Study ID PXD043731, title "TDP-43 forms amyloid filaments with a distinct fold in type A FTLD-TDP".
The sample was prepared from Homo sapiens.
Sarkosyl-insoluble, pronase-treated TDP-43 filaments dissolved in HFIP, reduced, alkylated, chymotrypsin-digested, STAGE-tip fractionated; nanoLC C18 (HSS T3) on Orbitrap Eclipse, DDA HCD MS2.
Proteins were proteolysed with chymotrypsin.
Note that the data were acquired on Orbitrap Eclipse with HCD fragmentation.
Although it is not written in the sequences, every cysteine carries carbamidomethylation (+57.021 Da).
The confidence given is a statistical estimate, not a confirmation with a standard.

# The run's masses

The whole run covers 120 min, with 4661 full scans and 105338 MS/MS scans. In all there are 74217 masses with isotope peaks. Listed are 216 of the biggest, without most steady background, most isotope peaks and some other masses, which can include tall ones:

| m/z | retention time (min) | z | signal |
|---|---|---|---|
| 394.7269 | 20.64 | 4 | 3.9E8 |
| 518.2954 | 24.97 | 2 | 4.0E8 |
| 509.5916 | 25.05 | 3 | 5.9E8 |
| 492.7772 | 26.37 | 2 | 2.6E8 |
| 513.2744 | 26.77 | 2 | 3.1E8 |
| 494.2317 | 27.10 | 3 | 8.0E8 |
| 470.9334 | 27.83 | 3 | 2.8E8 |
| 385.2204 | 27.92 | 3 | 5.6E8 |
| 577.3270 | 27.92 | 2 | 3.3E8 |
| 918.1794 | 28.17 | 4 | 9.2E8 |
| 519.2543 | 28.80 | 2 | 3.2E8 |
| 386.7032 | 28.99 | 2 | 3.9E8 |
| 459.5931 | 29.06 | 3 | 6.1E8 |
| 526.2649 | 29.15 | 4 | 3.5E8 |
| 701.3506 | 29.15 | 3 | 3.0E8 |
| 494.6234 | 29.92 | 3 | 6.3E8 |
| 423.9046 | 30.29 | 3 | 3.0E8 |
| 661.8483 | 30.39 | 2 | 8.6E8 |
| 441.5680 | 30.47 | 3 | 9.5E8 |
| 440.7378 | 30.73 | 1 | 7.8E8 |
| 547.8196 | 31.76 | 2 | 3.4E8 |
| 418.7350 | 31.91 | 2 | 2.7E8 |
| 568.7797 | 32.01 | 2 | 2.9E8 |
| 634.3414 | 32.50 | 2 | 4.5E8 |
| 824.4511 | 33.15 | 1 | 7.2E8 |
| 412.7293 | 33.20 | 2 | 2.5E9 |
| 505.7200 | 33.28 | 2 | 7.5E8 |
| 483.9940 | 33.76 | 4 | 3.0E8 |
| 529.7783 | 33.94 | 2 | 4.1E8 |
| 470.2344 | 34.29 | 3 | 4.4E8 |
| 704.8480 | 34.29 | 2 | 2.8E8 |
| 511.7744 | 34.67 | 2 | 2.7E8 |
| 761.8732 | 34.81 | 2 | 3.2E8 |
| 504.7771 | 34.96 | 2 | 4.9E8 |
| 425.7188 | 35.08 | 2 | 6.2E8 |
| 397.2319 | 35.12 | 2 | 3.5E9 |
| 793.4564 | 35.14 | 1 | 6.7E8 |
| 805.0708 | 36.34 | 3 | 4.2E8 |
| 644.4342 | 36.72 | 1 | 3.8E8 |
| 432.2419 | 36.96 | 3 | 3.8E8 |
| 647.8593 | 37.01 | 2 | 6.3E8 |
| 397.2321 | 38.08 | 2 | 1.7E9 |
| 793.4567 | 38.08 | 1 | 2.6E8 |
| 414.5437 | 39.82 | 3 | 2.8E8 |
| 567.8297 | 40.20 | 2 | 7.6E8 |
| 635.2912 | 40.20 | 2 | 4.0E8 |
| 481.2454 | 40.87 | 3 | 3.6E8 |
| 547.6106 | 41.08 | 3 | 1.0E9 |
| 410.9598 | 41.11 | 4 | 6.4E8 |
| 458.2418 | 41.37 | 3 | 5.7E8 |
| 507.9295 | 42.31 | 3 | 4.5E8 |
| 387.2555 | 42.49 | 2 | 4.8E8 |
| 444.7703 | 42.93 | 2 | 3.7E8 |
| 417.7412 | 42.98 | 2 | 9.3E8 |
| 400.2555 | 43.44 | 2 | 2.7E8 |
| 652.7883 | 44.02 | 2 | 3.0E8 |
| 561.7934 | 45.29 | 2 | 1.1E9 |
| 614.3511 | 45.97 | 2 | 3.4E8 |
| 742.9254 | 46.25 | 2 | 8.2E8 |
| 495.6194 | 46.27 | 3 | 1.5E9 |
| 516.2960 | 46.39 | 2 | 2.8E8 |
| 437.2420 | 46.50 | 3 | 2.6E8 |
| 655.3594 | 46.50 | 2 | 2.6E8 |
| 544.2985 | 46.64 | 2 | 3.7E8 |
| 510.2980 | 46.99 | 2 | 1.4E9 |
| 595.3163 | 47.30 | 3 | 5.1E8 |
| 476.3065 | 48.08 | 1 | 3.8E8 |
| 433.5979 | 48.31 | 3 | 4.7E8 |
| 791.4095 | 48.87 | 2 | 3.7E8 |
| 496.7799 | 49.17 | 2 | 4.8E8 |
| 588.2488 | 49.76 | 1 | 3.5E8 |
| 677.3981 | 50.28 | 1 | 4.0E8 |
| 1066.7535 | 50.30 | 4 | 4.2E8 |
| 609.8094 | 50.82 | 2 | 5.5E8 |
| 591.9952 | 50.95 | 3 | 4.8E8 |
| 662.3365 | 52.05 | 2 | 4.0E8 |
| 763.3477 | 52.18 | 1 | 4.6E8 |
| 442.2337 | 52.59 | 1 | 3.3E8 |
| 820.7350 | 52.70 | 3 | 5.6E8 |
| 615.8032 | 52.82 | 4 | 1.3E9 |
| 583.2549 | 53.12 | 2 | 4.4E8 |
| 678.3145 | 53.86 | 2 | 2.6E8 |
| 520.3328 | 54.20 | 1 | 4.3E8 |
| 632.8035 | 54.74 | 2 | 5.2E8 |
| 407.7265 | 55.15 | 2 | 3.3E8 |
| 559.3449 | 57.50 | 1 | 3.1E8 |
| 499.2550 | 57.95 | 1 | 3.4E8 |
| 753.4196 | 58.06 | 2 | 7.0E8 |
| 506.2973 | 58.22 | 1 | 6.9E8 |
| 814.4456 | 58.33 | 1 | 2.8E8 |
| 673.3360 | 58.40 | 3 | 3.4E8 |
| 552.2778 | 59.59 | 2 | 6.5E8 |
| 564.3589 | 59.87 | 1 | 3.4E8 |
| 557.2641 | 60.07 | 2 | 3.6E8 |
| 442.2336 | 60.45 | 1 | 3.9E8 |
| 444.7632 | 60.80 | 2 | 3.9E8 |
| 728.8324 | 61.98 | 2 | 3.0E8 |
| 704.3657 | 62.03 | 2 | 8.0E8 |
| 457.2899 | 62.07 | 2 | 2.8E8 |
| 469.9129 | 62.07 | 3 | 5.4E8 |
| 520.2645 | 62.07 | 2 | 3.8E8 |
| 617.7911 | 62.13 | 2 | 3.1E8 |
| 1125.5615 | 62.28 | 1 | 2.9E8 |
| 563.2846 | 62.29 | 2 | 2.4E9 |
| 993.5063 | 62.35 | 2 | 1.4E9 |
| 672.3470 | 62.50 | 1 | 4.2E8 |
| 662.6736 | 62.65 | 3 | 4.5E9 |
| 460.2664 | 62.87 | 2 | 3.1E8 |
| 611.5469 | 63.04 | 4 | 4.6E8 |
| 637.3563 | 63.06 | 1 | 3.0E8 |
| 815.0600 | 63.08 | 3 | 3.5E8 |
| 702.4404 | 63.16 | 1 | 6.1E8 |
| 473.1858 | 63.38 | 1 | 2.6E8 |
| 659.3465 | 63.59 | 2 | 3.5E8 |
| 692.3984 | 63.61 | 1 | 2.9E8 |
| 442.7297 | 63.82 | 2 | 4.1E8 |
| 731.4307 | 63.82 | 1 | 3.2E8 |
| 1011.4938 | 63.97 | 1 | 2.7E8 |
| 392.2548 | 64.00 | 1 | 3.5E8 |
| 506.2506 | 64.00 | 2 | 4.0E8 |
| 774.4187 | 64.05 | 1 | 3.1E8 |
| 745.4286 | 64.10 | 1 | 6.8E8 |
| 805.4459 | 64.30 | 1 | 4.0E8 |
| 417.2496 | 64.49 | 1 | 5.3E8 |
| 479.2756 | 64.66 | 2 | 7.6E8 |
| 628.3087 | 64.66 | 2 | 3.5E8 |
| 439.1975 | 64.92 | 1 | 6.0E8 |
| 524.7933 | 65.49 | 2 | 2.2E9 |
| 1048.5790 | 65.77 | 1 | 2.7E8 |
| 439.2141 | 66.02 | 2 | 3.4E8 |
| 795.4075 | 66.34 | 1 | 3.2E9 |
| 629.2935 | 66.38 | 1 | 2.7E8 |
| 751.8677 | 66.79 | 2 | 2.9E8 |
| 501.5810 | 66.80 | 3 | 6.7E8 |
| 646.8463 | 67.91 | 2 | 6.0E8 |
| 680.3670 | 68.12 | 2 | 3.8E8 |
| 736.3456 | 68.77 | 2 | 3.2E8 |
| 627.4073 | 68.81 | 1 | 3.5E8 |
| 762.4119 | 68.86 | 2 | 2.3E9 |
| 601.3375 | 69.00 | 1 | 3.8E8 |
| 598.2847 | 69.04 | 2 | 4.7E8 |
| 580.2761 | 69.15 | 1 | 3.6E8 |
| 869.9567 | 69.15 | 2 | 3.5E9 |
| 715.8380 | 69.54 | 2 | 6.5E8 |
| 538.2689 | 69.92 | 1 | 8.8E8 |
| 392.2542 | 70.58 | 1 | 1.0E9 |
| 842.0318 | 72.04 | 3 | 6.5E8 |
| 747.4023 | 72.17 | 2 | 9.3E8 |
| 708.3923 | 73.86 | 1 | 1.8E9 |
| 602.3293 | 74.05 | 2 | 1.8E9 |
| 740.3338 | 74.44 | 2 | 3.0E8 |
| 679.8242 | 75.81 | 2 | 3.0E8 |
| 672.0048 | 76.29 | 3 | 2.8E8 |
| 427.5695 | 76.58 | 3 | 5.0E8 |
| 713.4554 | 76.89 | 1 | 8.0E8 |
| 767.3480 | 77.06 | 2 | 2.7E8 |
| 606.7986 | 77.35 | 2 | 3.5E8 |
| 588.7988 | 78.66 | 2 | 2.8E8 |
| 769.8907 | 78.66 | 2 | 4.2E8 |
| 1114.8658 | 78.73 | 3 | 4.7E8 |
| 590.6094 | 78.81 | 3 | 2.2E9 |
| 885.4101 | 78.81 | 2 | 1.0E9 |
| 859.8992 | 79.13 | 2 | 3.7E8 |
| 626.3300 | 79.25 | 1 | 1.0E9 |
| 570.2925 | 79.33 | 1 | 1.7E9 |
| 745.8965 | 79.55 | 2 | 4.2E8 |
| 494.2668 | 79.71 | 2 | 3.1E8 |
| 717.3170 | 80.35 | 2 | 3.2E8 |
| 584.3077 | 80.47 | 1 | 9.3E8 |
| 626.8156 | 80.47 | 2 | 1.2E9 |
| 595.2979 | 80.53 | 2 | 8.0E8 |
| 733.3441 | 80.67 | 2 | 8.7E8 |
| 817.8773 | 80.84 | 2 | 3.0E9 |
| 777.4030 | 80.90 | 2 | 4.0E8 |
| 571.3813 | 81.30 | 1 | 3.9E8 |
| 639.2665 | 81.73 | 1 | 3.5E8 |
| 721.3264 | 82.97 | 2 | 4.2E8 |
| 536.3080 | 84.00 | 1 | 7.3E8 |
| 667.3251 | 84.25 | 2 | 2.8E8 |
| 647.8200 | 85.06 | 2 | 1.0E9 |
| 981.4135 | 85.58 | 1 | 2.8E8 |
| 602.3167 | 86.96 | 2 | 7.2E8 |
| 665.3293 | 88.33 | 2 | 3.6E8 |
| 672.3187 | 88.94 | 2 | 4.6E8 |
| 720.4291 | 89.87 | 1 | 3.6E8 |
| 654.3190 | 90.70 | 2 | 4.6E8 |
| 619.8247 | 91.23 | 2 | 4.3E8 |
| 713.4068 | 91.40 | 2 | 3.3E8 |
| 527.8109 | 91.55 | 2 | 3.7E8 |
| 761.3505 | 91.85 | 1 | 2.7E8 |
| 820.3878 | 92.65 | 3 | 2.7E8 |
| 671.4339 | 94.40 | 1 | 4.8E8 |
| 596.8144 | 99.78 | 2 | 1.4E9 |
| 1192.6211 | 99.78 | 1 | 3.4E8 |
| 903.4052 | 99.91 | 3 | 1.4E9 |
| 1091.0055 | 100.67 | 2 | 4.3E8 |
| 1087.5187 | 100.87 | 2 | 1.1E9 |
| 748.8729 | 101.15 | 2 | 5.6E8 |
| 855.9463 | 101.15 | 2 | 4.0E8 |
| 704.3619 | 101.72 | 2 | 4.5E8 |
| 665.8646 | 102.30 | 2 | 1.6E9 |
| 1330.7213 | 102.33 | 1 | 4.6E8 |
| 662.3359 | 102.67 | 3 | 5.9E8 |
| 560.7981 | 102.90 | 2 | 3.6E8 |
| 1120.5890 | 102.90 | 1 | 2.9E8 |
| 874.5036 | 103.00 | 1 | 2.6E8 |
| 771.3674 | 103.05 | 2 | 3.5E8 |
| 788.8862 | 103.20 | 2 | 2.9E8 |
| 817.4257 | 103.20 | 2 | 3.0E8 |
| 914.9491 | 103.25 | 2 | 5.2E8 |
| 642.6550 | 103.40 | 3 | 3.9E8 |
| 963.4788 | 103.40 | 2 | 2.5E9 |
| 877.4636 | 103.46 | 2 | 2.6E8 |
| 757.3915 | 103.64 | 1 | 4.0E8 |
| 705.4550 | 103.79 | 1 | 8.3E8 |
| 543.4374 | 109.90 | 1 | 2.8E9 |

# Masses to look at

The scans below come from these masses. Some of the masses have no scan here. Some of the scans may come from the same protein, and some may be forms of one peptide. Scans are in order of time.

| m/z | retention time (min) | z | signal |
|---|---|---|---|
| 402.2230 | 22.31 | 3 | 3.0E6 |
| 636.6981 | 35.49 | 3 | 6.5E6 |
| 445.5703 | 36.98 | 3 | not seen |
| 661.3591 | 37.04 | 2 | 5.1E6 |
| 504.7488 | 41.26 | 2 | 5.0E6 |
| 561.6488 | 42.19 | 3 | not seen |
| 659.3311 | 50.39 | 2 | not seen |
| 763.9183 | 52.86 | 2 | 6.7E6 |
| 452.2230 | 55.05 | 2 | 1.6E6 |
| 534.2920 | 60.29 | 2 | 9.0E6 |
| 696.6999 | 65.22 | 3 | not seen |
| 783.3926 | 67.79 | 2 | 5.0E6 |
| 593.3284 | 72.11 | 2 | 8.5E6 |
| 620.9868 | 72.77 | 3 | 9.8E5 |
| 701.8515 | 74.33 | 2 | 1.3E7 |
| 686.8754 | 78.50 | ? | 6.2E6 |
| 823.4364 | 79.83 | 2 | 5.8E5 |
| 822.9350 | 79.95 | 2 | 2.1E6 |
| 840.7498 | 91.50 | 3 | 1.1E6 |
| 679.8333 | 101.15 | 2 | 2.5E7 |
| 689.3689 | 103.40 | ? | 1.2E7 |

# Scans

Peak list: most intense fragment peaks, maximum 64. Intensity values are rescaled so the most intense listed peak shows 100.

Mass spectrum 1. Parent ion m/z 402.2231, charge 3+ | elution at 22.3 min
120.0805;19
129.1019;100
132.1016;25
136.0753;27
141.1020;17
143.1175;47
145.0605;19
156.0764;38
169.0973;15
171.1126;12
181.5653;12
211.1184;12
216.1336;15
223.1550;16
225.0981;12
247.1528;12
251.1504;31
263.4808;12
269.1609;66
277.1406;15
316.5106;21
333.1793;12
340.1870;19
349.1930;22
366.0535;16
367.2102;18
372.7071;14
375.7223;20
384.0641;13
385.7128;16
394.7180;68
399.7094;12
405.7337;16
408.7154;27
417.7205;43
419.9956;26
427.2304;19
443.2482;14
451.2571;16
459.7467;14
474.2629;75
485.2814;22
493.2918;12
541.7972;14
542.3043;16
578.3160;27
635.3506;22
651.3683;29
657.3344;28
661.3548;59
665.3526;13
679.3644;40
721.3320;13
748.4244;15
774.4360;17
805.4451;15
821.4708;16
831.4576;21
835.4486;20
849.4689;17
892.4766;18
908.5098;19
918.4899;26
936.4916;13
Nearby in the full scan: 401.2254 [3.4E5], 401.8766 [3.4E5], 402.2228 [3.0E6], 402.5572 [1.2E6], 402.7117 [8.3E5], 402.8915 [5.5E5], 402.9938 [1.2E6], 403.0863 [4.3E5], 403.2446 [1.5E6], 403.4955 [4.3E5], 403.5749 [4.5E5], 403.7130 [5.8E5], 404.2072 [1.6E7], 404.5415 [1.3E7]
Likeliest peptide: SGIHRNLGTHL
How sure: very high, 99%
Annotated peaks:
132.1016,y1+
269.1609,y2+
427.2304,y4+
405.7337,y7++
474.2629,y8++
316.5106,y8+++
145.0605,b2+
665.3526,b6+
333.1793,b6++
835.4486,b8+
936.4916,b9+
251.1504,y2-H2O+
918.4899,b9-H2O+
459.7467,b9-H2O++
908.5098,a9+

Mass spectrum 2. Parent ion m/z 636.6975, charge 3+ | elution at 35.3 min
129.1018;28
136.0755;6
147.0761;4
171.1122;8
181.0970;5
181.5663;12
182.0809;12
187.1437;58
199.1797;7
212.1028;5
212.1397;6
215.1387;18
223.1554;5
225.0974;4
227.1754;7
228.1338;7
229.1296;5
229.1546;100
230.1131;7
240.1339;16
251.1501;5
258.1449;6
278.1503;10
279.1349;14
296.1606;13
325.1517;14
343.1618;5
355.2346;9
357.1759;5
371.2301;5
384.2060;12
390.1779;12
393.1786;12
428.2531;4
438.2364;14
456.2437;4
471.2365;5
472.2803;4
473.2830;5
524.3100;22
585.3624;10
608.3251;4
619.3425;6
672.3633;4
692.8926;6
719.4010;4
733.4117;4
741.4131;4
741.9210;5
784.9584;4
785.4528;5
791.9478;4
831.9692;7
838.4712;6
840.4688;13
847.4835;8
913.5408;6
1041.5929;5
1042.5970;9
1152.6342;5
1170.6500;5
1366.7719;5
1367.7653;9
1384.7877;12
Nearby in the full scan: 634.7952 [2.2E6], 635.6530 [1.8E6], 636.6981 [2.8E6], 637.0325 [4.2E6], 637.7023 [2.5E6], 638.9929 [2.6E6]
Likeliest peptide: TIEKIKAEQSKQPPTPL
How sure: very high, 99%
Annotated peaks:
229.1546,y2+
524.3100,y5+
847.4835,y15++
215.1387,b2+
472.2803,b4+
585.3624,b5+
913.5408,b8+
1041.5929,b9+
1384.7877,b12+
692.8926,b12++
741.4131,b13++
840.4688,b15++
838.4712,y15-H2O++
1366.7719,b12-H2O+
1367.7653,b12-NH3+
831.9692,b15-NH3++
187.1437,a2+
240.1339,int EK-H2O
258.1449,int EK
278.1503,int PPT-H2O
296.1606,int PPT
371.2301,int IEK
741.9210,b13++ isotope

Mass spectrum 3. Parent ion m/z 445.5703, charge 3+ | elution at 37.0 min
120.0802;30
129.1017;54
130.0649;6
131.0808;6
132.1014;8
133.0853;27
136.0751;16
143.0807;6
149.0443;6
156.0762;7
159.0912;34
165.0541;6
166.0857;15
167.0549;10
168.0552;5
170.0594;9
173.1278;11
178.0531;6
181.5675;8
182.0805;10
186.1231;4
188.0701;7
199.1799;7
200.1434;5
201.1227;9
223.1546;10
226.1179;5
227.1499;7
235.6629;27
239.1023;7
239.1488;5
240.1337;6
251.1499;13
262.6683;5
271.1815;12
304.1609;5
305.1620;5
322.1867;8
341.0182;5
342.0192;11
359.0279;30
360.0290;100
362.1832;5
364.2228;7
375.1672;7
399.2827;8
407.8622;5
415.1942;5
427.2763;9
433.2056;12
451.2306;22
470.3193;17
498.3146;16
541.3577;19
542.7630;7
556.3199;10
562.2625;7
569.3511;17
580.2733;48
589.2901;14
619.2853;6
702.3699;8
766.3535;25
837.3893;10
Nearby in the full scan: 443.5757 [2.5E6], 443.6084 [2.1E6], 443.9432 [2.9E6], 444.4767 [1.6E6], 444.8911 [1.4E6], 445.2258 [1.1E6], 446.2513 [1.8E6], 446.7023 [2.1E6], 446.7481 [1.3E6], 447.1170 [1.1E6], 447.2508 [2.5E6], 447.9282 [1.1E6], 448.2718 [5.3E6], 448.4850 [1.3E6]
Likeliest peptide: RKAAAAWEERF
How sure: very high, 99%
Annotated peaks:
166.0857,y1+
322.1867,y2+
451.2306,y3+
226.1179,y3++
580.2733,y4+
766.3535,y5+
837.3893,y6+
427.2763,b4+
498.3146,b5+
569.3511,b6+
305.1620,y2-NH3+
562.2625,y4-H2O+
375.1672,y5-NH3++
399.2827,a4+
470.3193,a5+
541.3577,a6+
415.1942,int EER
120.0802,immonium F
159.0912,immonium W

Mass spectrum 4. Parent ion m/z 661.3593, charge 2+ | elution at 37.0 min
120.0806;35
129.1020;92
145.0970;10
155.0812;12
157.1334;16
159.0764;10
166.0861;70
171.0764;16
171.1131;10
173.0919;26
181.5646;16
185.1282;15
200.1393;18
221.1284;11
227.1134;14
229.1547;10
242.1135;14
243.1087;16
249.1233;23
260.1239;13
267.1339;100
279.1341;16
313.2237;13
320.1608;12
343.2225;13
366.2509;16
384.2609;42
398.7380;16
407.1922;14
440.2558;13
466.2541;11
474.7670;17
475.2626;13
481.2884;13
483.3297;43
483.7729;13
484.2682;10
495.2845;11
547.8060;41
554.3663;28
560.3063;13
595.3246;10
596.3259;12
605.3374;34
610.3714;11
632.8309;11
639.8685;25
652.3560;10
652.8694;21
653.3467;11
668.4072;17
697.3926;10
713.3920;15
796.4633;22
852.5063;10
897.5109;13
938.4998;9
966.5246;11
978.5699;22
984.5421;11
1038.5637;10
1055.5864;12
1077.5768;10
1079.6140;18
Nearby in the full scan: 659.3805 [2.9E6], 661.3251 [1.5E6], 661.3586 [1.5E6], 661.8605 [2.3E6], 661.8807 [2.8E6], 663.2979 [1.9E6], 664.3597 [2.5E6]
Likeliest peptide: LAKAVANQTSATF
How sure: very high, 99%
Annotated peaks:
166.0861,y1+
267.1339,y2+
185.1282,b2+
313.2237,b3+
384.2609,b4+
483.3297,b5+
554.3663,b6+
668.4072,b7+
796.4633,b8+
398.7380,b8++
897.5109,b9+
984.5421,b10+
1055.5864,b11+
249.1233,y2-H2O+
320.1608,y3-H2O+
407.1922,y4-H2O+
366.2509,b4-H2O+
440.2558,b9-H2O++
483.7729,b10-H2O++
484.2682,b10-NH3++
1038.5637,b11-NH3+
157.1334,a2+
652.3560,precursor-H2O++
145.0970,int AT-CO
155.0812,int AT-H2O
159.0764,int SA
171.1131,int AV
173.0919,int AT
200.1393,int AK
242.1135,int TSA-H2O
243.1087,int NQ
260.1239,int TSA
120.0806,immonium F

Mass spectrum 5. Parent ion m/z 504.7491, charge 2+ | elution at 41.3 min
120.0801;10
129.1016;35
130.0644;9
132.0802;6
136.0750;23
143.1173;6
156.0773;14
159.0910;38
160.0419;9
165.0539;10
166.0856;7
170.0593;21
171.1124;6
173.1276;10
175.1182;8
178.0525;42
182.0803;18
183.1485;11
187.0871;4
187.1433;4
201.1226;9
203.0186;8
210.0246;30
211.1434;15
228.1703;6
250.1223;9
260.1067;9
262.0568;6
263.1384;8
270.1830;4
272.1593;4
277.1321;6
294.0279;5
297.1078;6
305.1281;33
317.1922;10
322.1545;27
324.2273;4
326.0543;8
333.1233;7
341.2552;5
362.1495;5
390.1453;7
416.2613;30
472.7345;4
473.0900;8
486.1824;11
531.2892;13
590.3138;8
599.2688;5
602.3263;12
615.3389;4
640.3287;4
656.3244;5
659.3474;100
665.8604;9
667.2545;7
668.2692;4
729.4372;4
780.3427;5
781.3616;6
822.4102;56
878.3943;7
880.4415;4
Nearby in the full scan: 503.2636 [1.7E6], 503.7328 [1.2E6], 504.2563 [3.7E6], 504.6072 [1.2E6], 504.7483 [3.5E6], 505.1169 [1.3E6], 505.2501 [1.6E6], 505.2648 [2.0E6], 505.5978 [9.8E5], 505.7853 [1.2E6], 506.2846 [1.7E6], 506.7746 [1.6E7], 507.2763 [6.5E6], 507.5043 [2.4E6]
Likeliest peptide: WYGADVAAR
How sure: very high, 99%
Annotated peaks:
175.1182,y1+
317.1922,y3+
416.2613,y4+
531.2892,y5+
602.3263,y6+
659.3474,y7+
822.4102,y8+
322.1545,a2+
136.0750,immonium Y
159.0910,immonium W

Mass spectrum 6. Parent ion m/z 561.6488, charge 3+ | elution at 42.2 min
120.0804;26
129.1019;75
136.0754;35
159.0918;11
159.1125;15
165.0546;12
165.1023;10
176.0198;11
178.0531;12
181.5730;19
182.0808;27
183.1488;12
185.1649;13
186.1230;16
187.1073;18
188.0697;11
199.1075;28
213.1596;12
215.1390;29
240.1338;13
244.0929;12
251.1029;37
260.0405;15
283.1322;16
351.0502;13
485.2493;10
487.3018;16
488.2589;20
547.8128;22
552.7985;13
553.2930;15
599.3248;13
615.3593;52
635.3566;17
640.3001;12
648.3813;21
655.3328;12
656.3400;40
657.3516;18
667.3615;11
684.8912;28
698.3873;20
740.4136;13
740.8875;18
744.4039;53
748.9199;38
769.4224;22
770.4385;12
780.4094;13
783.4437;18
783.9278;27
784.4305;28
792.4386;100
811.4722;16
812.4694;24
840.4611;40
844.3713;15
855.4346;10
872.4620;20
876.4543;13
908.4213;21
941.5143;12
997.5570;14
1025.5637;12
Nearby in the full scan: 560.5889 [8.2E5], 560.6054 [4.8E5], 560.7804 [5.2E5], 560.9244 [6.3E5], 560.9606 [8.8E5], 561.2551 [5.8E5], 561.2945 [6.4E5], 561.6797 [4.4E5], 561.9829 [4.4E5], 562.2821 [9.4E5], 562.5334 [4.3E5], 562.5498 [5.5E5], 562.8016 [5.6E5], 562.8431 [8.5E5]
Likeliest peptide: VSQVRQLQEGAAQLR
How sure: very high, 99%
Annotated peaks:
487.3018,y4+
615.3593,y6+
744.4039,y7+
872.4620,y8+
635.3566,y11++
684.8912,y12++
748.9199,y13++
792.4386,y14++
187.1073,b2+
698.3873,b6+
811.4722,b7+
855.4346,y8-NH3+
740.4136,y13-NH3++
783.9278,y14-NH3++
159.1125,a2+
784.4305,y14-NH3++ isotope

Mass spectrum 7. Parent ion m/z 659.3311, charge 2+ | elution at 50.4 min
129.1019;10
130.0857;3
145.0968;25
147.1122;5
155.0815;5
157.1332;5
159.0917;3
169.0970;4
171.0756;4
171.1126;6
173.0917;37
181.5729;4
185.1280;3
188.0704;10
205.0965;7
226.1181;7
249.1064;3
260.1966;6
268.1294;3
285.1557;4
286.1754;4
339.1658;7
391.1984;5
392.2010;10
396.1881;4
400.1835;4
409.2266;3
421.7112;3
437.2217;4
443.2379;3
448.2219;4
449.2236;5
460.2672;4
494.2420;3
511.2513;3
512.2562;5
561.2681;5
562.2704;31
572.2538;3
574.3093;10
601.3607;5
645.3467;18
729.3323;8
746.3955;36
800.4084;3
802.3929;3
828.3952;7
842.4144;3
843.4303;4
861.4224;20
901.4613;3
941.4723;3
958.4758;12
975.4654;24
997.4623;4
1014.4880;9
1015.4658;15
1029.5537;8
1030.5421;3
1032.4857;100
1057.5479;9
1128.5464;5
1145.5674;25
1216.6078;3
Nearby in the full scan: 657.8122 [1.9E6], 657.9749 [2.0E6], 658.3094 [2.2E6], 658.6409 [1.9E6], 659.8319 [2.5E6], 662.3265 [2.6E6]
Likeliest peptide: TAIGNDTANRVW
How sure: very high, 99%
Annotated peaks:
205.0965,y1+
460.2672,y3+
574.3093,y4+
645.3467,y5+
746.3955,y6+
861.4224,y7+
975.4654,y8+
1032.4857,y9+
1145.5674,y10+
1216.6078,y11+
173.0917,b2+
286.1754,b3+
1014.4880,b10+
443.2379,y3-NH3+
1015.4658,y9-NH3+
1128.5464,y10-NH3+
155.0815,b2-H2O+
997.4623,b10-NH3+
145.0968,a2+
157.1332,int AI-CO
171.1126,int IG
185.1280,int AI
285.1557,int IGN
400.1835,int IGND
159.0917,immonium W

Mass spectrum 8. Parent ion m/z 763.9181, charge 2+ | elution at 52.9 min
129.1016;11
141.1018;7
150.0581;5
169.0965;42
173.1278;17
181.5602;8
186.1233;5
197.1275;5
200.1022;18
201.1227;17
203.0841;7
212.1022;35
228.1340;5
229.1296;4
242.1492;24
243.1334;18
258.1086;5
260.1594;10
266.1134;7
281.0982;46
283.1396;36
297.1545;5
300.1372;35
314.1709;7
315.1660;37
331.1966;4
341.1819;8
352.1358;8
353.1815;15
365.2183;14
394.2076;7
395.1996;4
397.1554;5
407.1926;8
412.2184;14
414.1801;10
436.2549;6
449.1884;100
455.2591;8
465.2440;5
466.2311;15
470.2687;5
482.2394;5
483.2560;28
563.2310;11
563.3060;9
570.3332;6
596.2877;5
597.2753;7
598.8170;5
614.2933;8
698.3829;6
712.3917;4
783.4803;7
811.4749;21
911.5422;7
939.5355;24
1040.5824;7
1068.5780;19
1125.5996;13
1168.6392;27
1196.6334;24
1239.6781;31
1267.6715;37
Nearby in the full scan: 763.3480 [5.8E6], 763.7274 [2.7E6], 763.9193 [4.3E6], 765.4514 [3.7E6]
Against scan 6, the neutral mass is about 156.10 Da lighter. Shared peaks include that scan's b6+ and b7+. Moved by the same mass: that scan's y4+ to 331.1966 (y3+ here).
Likeliest peptide: VSQVRQLQEGAAQL
How sure: very high, 99%
Annotated peaks:
260.1594,y2+
331.1966,y3+
315.1660,b3+
570.3332,b5+
698.3829,b6+
811.4749,b7+
939.5355,b8+
470.2687,b8++
1068.5780,b9+
1125.5996,b10+
563.3060,b10++
1196.6334,b11+
598.8170,b11++
1267.6715,b12+
242.1492,y2-H2O+
243.1334,y2-NH3+
314.1709,y3-NH3+
169.0965,b2-H2O+
297.1545,b3-H2O+
783.4803,a7+
911.5422,a8+
1040.5824,a9+
1168.6392,a11+
1239.6781,a12+
200.1022,int GAA
258.1086,int EGA

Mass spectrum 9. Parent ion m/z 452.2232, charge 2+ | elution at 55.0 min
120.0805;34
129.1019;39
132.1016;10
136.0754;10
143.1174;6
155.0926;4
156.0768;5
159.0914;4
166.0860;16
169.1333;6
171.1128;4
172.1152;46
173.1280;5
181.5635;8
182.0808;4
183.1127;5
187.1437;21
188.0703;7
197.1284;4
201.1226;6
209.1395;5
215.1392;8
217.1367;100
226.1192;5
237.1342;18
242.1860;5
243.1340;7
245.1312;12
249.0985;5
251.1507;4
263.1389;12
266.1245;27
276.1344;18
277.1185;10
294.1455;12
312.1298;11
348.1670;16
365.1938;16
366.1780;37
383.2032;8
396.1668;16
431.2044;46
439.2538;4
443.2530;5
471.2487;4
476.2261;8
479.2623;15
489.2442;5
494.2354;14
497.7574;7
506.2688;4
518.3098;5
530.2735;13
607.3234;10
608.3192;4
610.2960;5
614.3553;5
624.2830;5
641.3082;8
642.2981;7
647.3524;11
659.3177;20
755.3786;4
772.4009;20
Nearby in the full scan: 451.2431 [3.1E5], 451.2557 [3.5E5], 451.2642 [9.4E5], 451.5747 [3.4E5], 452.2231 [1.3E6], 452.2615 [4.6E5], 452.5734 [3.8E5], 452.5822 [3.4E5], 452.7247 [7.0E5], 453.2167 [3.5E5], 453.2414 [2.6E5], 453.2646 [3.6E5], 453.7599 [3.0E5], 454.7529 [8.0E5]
Likeliest peptide: MLEVHQF
How sure: very high, 99%
Annotated peaks:
166.0860,y1+
294.1455,y2+
431.2044,y3+
530.2735,y4+
659.3177,y5+
772.4009,y6+
245.1312,b2+
610.2960,b5+
276.1344,y2-H2O+
277.1185,y2-NH3+
641.3082,y5-H2O+
755.3786,y6-NH3+
217.1367,a2+
348.1670,int EVH-H2O
365.1938,int VHQ
366.1780,int EVH
479.2623,int LEVH
494.2354,int EVHQ
120.0805,immonium F

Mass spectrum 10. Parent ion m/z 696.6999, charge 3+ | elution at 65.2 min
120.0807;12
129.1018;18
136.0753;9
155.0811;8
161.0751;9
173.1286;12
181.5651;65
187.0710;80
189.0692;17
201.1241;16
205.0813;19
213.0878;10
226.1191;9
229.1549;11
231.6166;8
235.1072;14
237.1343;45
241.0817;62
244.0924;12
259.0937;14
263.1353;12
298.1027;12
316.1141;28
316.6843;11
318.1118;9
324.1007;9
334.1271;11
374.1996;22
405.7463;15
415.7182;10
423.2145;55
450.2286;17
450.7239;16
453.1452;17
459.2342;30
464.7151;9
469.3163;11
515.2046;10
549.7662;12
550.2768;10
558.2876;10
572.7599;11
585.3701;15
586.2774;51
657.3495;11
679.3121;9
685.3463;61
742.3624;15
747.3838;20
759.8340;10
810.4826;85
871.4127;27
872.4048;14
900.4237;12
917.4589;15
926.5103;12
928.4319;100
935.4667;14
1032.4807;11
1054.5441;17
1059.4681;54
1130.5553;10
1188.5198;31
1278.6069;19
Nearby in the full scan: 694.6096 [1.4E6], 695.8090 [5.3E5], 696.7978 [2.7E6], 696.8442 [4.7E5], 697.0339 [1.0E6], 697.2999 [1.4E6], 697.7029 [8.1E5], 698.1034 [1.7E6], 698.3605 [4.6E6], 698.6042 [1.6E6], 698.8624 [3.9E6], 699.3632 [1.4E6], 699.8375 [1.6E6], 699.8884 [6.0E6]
Likeliest peptide: ARHGPLDTSVEDPQLRSPL
How sure: high, 90%
Annotated peaks:
229.1549,y2+
585.3701,y5+
810.4826,y7+
405.7463,y7++
1054.5441,y9+
316.6843,b6++
747.3838,b7+
374.1996,b7++
935.4667,b9+
1278.6069,b12+
415.7182,b8-H2O++
917.4589,b9-H2O+
459.2342,b9-H2O++

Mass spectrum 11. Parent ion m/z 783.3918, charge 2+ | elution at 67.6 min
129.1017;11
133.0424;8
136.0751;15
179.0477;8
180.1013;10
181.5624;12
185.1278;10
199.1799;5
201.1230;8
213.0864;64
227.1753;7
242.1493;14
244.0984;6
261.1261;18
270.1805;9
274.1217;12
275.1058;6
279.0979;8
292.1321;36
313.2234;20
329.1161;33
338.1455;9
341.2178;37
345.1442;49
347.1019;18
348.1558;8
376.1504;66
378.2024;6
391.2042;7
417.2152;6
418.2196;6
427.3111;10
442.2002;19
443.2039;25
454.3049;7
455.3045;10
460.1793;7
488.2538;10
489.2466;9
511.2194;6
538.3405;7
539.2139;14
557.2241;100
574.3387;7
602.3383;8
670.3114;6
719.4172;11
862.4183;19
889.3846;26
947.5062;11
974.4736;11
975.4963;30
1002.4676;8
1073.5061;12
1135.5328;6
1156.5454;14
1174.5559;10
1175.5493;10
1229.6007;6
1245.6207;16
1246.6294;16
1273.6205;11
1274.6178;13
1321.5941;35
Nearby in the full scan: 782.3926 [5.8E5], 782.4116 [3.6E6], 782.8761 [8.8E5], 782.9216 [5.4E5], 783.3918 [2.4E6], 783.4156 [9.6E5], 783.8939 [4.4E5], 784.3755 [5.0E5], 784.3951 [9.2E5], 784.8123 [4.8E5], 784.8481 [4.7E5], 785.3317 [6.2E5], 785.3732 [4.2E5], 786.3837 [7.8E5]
Likeliest peptide: YARQAGSQLCADIL
How sure: moderate, 80%
Next best: other (very low, 20%)
Annotated peaks:
391.2042,b3+
862.4183,b8+
975.4963,b9+
488.2538,b9++
1135.5328,b10+
1321.5941,b12+
227.1753,y2-H2O+
947.5062,a9+
133.0424,immonium C(cam)
136.0751,immonium Y

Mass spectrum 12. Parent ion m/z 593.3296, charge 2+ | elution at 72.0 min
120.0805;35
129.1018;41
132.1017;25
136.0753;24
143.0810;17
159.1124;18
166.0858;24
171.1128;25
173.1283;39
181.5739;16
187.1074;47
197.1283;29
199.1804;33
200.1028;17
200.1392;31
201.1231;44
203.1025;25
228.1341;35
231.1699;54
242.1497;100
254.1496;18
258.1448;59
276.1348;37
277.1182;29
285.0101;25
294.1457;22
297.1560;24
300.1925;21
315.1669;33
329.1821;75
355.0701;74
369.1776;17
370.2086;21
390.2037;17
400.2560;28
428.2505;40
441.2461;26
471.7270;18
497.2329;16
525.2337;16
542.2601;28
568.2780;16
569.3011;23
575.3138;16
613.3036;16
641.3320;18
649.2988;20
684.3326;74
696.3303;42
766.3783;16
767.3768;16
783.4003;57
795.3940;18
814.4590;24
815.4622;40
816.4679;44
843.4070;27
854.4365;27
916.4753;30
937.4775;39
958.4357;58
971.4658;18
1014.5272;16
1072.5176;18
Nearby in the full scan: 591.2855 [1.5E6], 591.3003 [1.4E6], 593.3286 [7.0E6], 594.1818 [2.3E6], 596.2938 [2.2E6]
Likeliest peptide: AAVQAQDVATVL
How sure: very high, 99%
Annotated peaks:
132.1017,y1+
231.1699,y2+
143.0810,b2+
242.1497,b3+
370.2086,b4+
441.2461,b5+
569.3011,b6+
684.3326,b7+
783.4003,b8+
854.4365,b9+
766.3783,b8-NH3+
937.4775,b10-H2O+

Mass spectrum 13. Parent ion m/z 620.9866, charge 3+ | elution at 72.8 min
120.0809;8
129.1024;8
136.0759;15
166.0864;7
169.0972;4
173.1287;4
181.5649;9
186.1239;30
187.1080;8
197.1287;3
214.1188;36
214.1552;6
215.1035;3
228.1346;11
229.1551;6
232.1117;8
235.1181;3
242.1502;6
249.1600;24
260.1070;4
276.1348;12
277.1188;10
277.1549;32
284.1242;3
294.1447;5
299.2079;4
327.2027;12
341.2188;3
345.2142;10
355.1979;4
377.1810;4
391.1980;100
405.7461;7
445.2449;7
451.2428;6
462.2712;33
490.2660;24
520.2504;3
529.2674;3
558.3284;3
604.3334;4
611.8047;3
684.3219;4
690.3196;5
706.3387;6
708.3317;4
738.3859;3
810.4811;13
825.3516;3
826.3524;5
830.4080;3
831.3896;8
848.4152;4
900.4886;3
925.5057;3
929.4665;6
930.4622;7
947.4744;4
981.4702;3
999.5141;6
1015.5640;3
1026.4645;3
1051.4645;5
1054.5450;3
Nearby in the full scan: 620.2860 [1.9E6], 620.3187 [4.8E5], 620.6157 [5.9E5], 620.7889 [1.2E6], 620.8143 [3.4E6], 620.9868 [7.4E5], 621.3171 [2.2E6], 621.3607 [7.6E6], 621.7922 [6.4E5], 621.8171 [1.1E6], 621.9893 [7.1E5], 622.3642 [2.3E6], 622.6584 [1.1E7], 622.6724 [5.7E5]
Compared with scan 10, the neutral mass is about 227.14 Da lighter. Shared peaks include that scan's y2+, y7+, y7++ and y9+. Shifted by that mass: that scan's b7+ to 520.2504 (b5+ here), b9+ to 708.3317 (b7+ here), b12+ to 1051.4645 (b10+ here).
Likeliest peptide: HGPLDTSVEDPQLRSPL
How sure: high, 90%
Annotated peaks:
229.1551,y2+
810.4811,y7+
405.7461,y7++
925.5057,y8+
1054.5450,y9+
520.2504,b5+
708.3317,b7+
1051.4645,b10+
228.1346,y4-NH3++
690.3196,b7-H2O+

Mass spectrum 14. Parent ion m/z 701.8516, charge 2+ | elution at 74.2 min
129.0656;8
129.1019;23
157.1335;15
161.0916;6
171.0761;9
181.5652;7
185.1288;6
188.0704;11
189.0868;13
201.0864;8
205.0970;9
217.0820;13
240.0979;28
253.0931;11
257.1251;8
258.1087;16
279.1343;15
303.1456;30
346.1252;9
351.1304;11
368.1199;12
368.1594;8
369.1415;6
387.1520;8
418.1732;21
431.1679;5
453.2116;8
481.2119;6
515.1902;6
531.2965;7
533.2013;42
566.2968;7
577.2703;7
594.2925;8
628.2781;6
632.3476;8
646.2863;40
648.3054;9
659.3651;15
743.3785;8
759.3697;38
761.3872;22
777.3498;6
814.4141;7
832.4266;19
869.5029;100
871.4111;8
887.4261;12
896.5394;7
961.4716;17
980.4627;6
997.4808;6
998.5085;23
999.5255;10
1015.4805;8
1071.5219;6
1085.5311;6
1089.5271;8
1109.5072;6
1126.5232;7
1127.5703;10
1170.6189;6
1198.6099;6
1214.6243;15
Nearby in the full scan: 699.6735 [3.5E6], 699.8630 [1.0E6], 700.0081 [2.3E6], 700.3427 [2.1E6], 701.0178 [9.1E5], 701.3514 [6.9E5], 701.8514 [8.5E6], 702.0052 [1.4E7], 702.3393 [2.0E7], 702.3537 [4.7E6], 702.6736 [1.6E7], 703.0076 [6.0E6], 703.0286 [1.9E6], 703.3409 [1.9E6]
Likeliest peptide: STSEEPLGRQLW
How sure: very high, 99%
Annotated peaks:
205.0970,y1+
659.3651,y5+
869.5029,y7+
1127.5703,y9+
1214.6243,y10+
189.0868,b2+
1085.5311,b10+
1198.6099,b11+
171.0761,b2-H2O+
258.1087,b3-H2O+
387.1520,b4-H2O+
161.0916,a2+
1170.6189,a11+
346.1252,int SEE

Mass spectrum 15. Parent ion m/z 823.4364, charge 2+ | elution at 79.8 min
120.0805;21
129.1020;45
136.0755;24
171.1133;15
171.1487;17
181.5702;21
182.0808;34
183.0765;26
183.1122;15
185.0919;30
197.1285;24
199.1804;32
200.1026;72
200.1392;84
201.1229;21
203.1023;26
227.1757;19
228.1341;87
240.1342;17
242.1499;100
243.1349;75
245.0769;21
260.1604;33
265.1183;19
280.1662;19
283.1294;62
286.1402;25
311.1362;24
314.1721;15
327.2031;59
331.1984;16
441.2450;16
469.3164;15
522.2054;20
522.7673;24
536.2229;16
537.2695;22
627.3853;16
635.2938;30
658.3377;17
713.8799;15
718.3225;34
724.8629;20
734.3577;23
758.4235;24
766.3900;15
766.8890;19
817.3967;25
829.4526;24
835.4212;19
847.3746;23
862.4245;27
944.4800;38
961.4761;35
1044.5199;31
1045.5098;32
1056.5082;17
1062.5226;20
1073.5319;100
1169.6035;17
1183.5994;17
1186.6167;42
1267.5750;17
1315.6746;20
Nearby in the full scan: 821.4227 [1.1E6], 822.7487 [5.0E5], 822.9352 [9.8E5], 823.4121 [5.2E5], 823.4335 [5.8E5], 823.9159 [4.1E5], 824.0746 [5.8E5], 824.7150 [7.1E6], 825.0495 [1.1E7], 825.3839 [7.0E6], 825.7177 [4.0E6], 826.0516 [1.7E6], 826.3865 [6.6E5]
Likeliest peptide: LLNKSAMADEIQAQL selected as M+1
How sure: very high, 99%
Annotated peaks:
260.1604,y2+
331.1984,y3+
766.3900,y14++
227.1757,b2+
469.3164,b4+
627.3853,b6+
758.4235,b7+
829.4526,b8+
944.4800,b9+
1073.5319,b10+
537.2695,b10++
1186.6167,b11+
242.1499,y2-H2O+
243.1349,y2-NH3+
314.1721,y3-NH3+
441.2450,y4-H2O+
1056.5082,b10-NH3+
199.1804,a2+
766.8890,y14++ isotope

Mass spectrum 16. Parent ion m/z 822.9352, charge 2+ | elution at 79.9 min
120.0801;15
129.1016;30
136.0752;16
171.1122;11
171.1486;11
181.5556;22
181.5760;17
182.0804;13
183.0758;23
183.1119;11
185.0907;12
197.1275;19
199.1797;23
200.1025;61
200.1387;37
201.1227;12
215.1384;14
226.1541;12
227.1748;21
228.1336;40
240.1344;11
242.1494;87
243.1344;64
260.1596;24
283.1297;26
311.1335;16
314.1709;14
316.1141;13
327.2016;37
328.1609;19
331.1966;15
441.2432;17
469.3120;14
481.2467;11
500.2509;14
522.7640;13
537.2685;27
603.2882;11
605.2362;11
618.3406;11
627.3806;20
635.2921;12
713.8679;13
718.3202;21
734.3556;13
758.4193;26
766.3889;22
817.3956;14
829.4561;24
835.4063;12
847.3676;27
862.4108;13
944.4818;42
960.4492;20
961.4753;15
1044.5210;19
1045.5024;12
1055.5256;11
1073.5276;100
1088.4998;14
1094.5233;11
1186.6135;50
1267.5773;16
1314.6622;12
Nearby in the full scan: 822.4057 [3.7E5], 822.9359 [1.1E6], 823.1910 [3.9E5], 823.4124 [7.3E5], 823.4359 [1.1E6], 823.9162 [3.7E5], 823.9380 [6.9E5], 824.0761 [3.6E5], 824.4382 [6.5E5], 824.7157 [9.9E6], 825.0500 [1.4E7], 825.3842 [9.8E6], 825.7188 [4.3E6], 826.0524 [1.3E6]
Likeliest peptide: LLNKSAMADEIQAQL
How sure: very high, 99%
Annotated peaks:
260.1596,y2+
331.1966,y3+
766.3889,y14++
227.1748,b2+
469.3120,b4+
627.3806,b6+
758.4193,b7+
829.4561,b8+
944.4818,b9+
1073.5276,b10+
537.2685,b10++
1186.6135,b11+
1314.6622,b12+
242.1494,y2-H2O+
243.1344,y2-NH3+
314.1709,y3-NH3+
441.2432,y4-H2O+
1055.5256,b10-H2O+
199.1797,a2+
316.1141,int ADE
328.1609,int QAQ

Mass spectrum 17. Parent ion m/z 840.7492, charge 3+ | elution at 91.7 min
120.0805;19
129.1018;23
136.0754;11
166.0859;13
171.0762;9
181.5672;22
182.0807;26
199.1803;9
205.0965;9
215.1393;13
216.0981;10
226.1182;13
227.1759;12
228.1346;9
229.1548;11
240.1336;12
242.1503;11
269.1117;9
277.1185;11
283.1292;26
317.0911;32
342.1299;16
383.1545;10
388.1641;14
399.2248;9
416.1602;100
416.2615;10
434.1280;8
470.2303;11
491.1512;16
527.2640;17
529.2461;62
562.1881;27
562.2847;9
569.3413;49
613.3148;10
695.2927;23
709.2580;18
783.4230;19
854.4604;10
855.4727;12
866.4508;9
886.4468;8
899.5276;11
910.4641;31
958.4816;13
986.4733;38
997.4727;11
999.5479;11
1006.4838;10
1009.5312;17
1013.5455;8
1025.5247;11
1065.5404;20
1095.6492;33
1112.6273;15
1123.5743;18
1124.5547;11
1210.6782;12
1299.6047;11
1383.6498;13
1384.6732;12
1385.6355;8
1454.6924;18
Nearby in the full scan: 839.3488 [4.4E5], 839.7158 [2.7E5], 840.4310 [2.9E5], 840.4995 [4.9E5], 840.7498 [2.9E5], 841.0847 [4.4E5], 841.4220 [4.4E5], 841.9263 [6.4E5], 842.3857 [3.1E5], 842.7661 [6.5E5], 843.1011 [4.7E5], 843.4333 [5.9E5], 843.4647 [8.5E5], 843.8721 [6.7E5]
Likeliest peptide: ARLLDPEDVNMEAPDEKSIITY selected as M+1
How sure: high, 90%
Annotated peaks:
182.0807,y1+
283.1292,y2+
1065.5404,y9+
569.3413,b5+
910.4641,b8+
1009.5312,b9+
1123.5743,b10+
562.2847,b10++
1383.6498,b12+
1454.6924,b13+
997.4727,b18-NH3++
342.1299,int DPE
136.0754,immonium Y

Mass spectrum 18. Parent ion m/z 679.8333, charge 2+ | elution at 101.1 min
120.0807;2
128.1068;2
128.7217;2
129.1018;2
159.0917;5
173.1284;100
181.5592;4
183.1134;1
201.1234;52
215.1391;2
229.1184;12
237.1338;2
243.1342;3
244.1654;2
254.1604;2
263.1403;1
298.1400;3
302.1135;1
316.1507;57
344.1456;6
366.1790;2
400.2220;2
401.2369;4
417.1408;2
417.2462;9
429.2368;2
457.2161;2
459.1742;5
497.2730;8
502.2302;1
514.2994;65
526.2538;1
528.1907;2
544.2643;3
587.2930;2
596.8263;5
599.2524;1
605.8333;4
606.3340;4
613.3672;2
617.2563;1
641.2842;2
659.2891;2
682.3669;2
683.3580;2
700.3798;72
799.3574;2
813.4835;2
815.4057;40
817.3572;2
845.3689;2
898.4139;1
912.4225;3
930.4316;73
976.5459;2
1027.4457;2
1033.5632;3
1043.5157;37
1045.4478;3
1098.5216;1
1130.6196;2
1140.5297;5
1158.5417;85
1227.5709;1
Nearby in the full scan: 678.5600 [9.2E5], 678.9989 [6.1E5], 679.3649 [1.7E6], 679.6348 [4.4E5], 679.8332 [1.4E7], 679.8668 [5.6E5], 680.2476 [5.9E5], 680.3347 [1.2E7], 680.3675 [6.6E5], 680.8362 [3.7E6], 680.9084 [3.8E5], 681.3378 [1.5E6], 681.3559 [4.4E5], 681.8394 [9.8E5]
Likeliest peptide: SLDLDDWPREL
How sure: very high, 99%
Annotated peaks:
417.2462,y3+
514.2994,y4+
700.3798,y5+
815.4057,y6+
930.4316,y7+
1043.5157,y8+
1158.5417,y9+
201.1234,b2+
316.1507,b3+
429.2368,b4+
544.2643,b5+
659.2891,b6+
845.3689,b7+
1098.5216,b9+
1227.5709,b10+
243.1342,y2-H2O+
400.2220,y3-NH3+
497.2730,y4-NH3+
682.3669,y5-H2O+
683.3580,y5-NH3+
912.4225,y7-H2O+
1140.5297,y9-H2O+
183.1134,b2-H2O+
298.1400,b3-H2O+
526.2538,b5-H2O+
641.2842,b6-H2O+
173.1284,a2+
401.2369,a4+
229.1184,int LD
254.1604,int PR
302.1135,int DW
344.1456,int DLD
417.1408,int DDW
459.1742,int DLDD
159.0917,immonium W

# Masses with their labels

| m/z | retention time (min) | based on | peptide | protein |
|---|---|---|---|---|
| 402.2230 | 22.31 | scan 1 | SGIHRNLGTHL | AGAP2 (or a close relative) |
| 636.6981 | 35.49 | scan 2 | TIEKIKAEQSKQPPTPL | SPTBN4 |
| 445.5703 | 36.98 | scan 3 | RKAAAAWEERF | SPTBN4 |
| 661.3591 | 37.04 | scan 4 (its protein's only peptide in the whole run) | LAKAVANQTSATF | PSMC1 (rests on one peptide) |
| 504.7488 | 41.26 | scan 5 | WYGADVAAR | AGAP2 |
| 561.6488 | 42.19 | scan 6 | VSQVRQLQEGAAQLR | SPTBN4 |
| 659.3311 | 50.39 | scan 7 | TAIGNDTANRVW | AGAP2 |
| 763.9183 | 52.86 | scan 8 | VSQVRQLQEGAAQL | SPTBN4 |
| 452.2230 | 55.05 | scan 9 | MLEVHQF | SPTBN4 |
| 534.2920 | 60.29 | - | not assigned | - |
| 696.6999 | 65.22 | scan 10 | ARHGPLDTSVEDPQLRSPL | AGAP2 |
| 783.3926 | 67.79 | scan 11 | YARQAGSQLCADIL (uncertain) | AGAP2, if the peptide is right |
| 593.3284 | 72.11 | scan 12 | AAVQAQDVATVL | AGAP2 |
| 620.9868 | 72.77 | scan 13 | HGPLDTSVEDPQLRSPL | AGAP2 |
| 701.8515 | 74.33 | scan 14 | STSEEPLGRQLW | AGAP2 |
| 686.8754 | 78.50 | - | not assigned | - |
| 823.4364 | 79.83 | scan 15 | LLNKSAMADEIQAQL selected as M+1 | SPTBN4 |
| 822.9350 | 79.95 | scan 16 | LLNKSAMADEIQAQL | SPTBN4 |
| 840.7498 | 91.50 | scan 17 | ARLLDPEDVNMEAPDEKSIITY selected as M+1 | SPTBN4 |
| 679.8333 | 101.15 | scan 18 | SLDLDDWPREL | AGAP2 |
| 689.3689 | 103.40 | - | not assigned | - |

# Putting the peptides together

- Scans 1, 5, 7, 10, 12, 13, 14 and 18: 8 peptides of Arf-GAP with GTPase, ANK repeat and PH domain-containing protein 2 (AGAP2, Q99490). These scans cover residues 970-980, 985-995, 1000-1011, 1048-1071, 1077-1095 and 1112-1120 of its 1192 residues. 1 of the peptides could also come from a close relative. Scan 11 may belong here too.
- Scans 2, 3, 6, 8, 9, 15, 16 and 17: 7 peptides of Spectrin beta chain, non-erythrocytic 4 (SPTBN4, Q9H254). These scans cover residues 255-276, 1888-1902, 2009-2023, 2047-2053, 2094-2104 and 2112-2128 of its 2564 residues.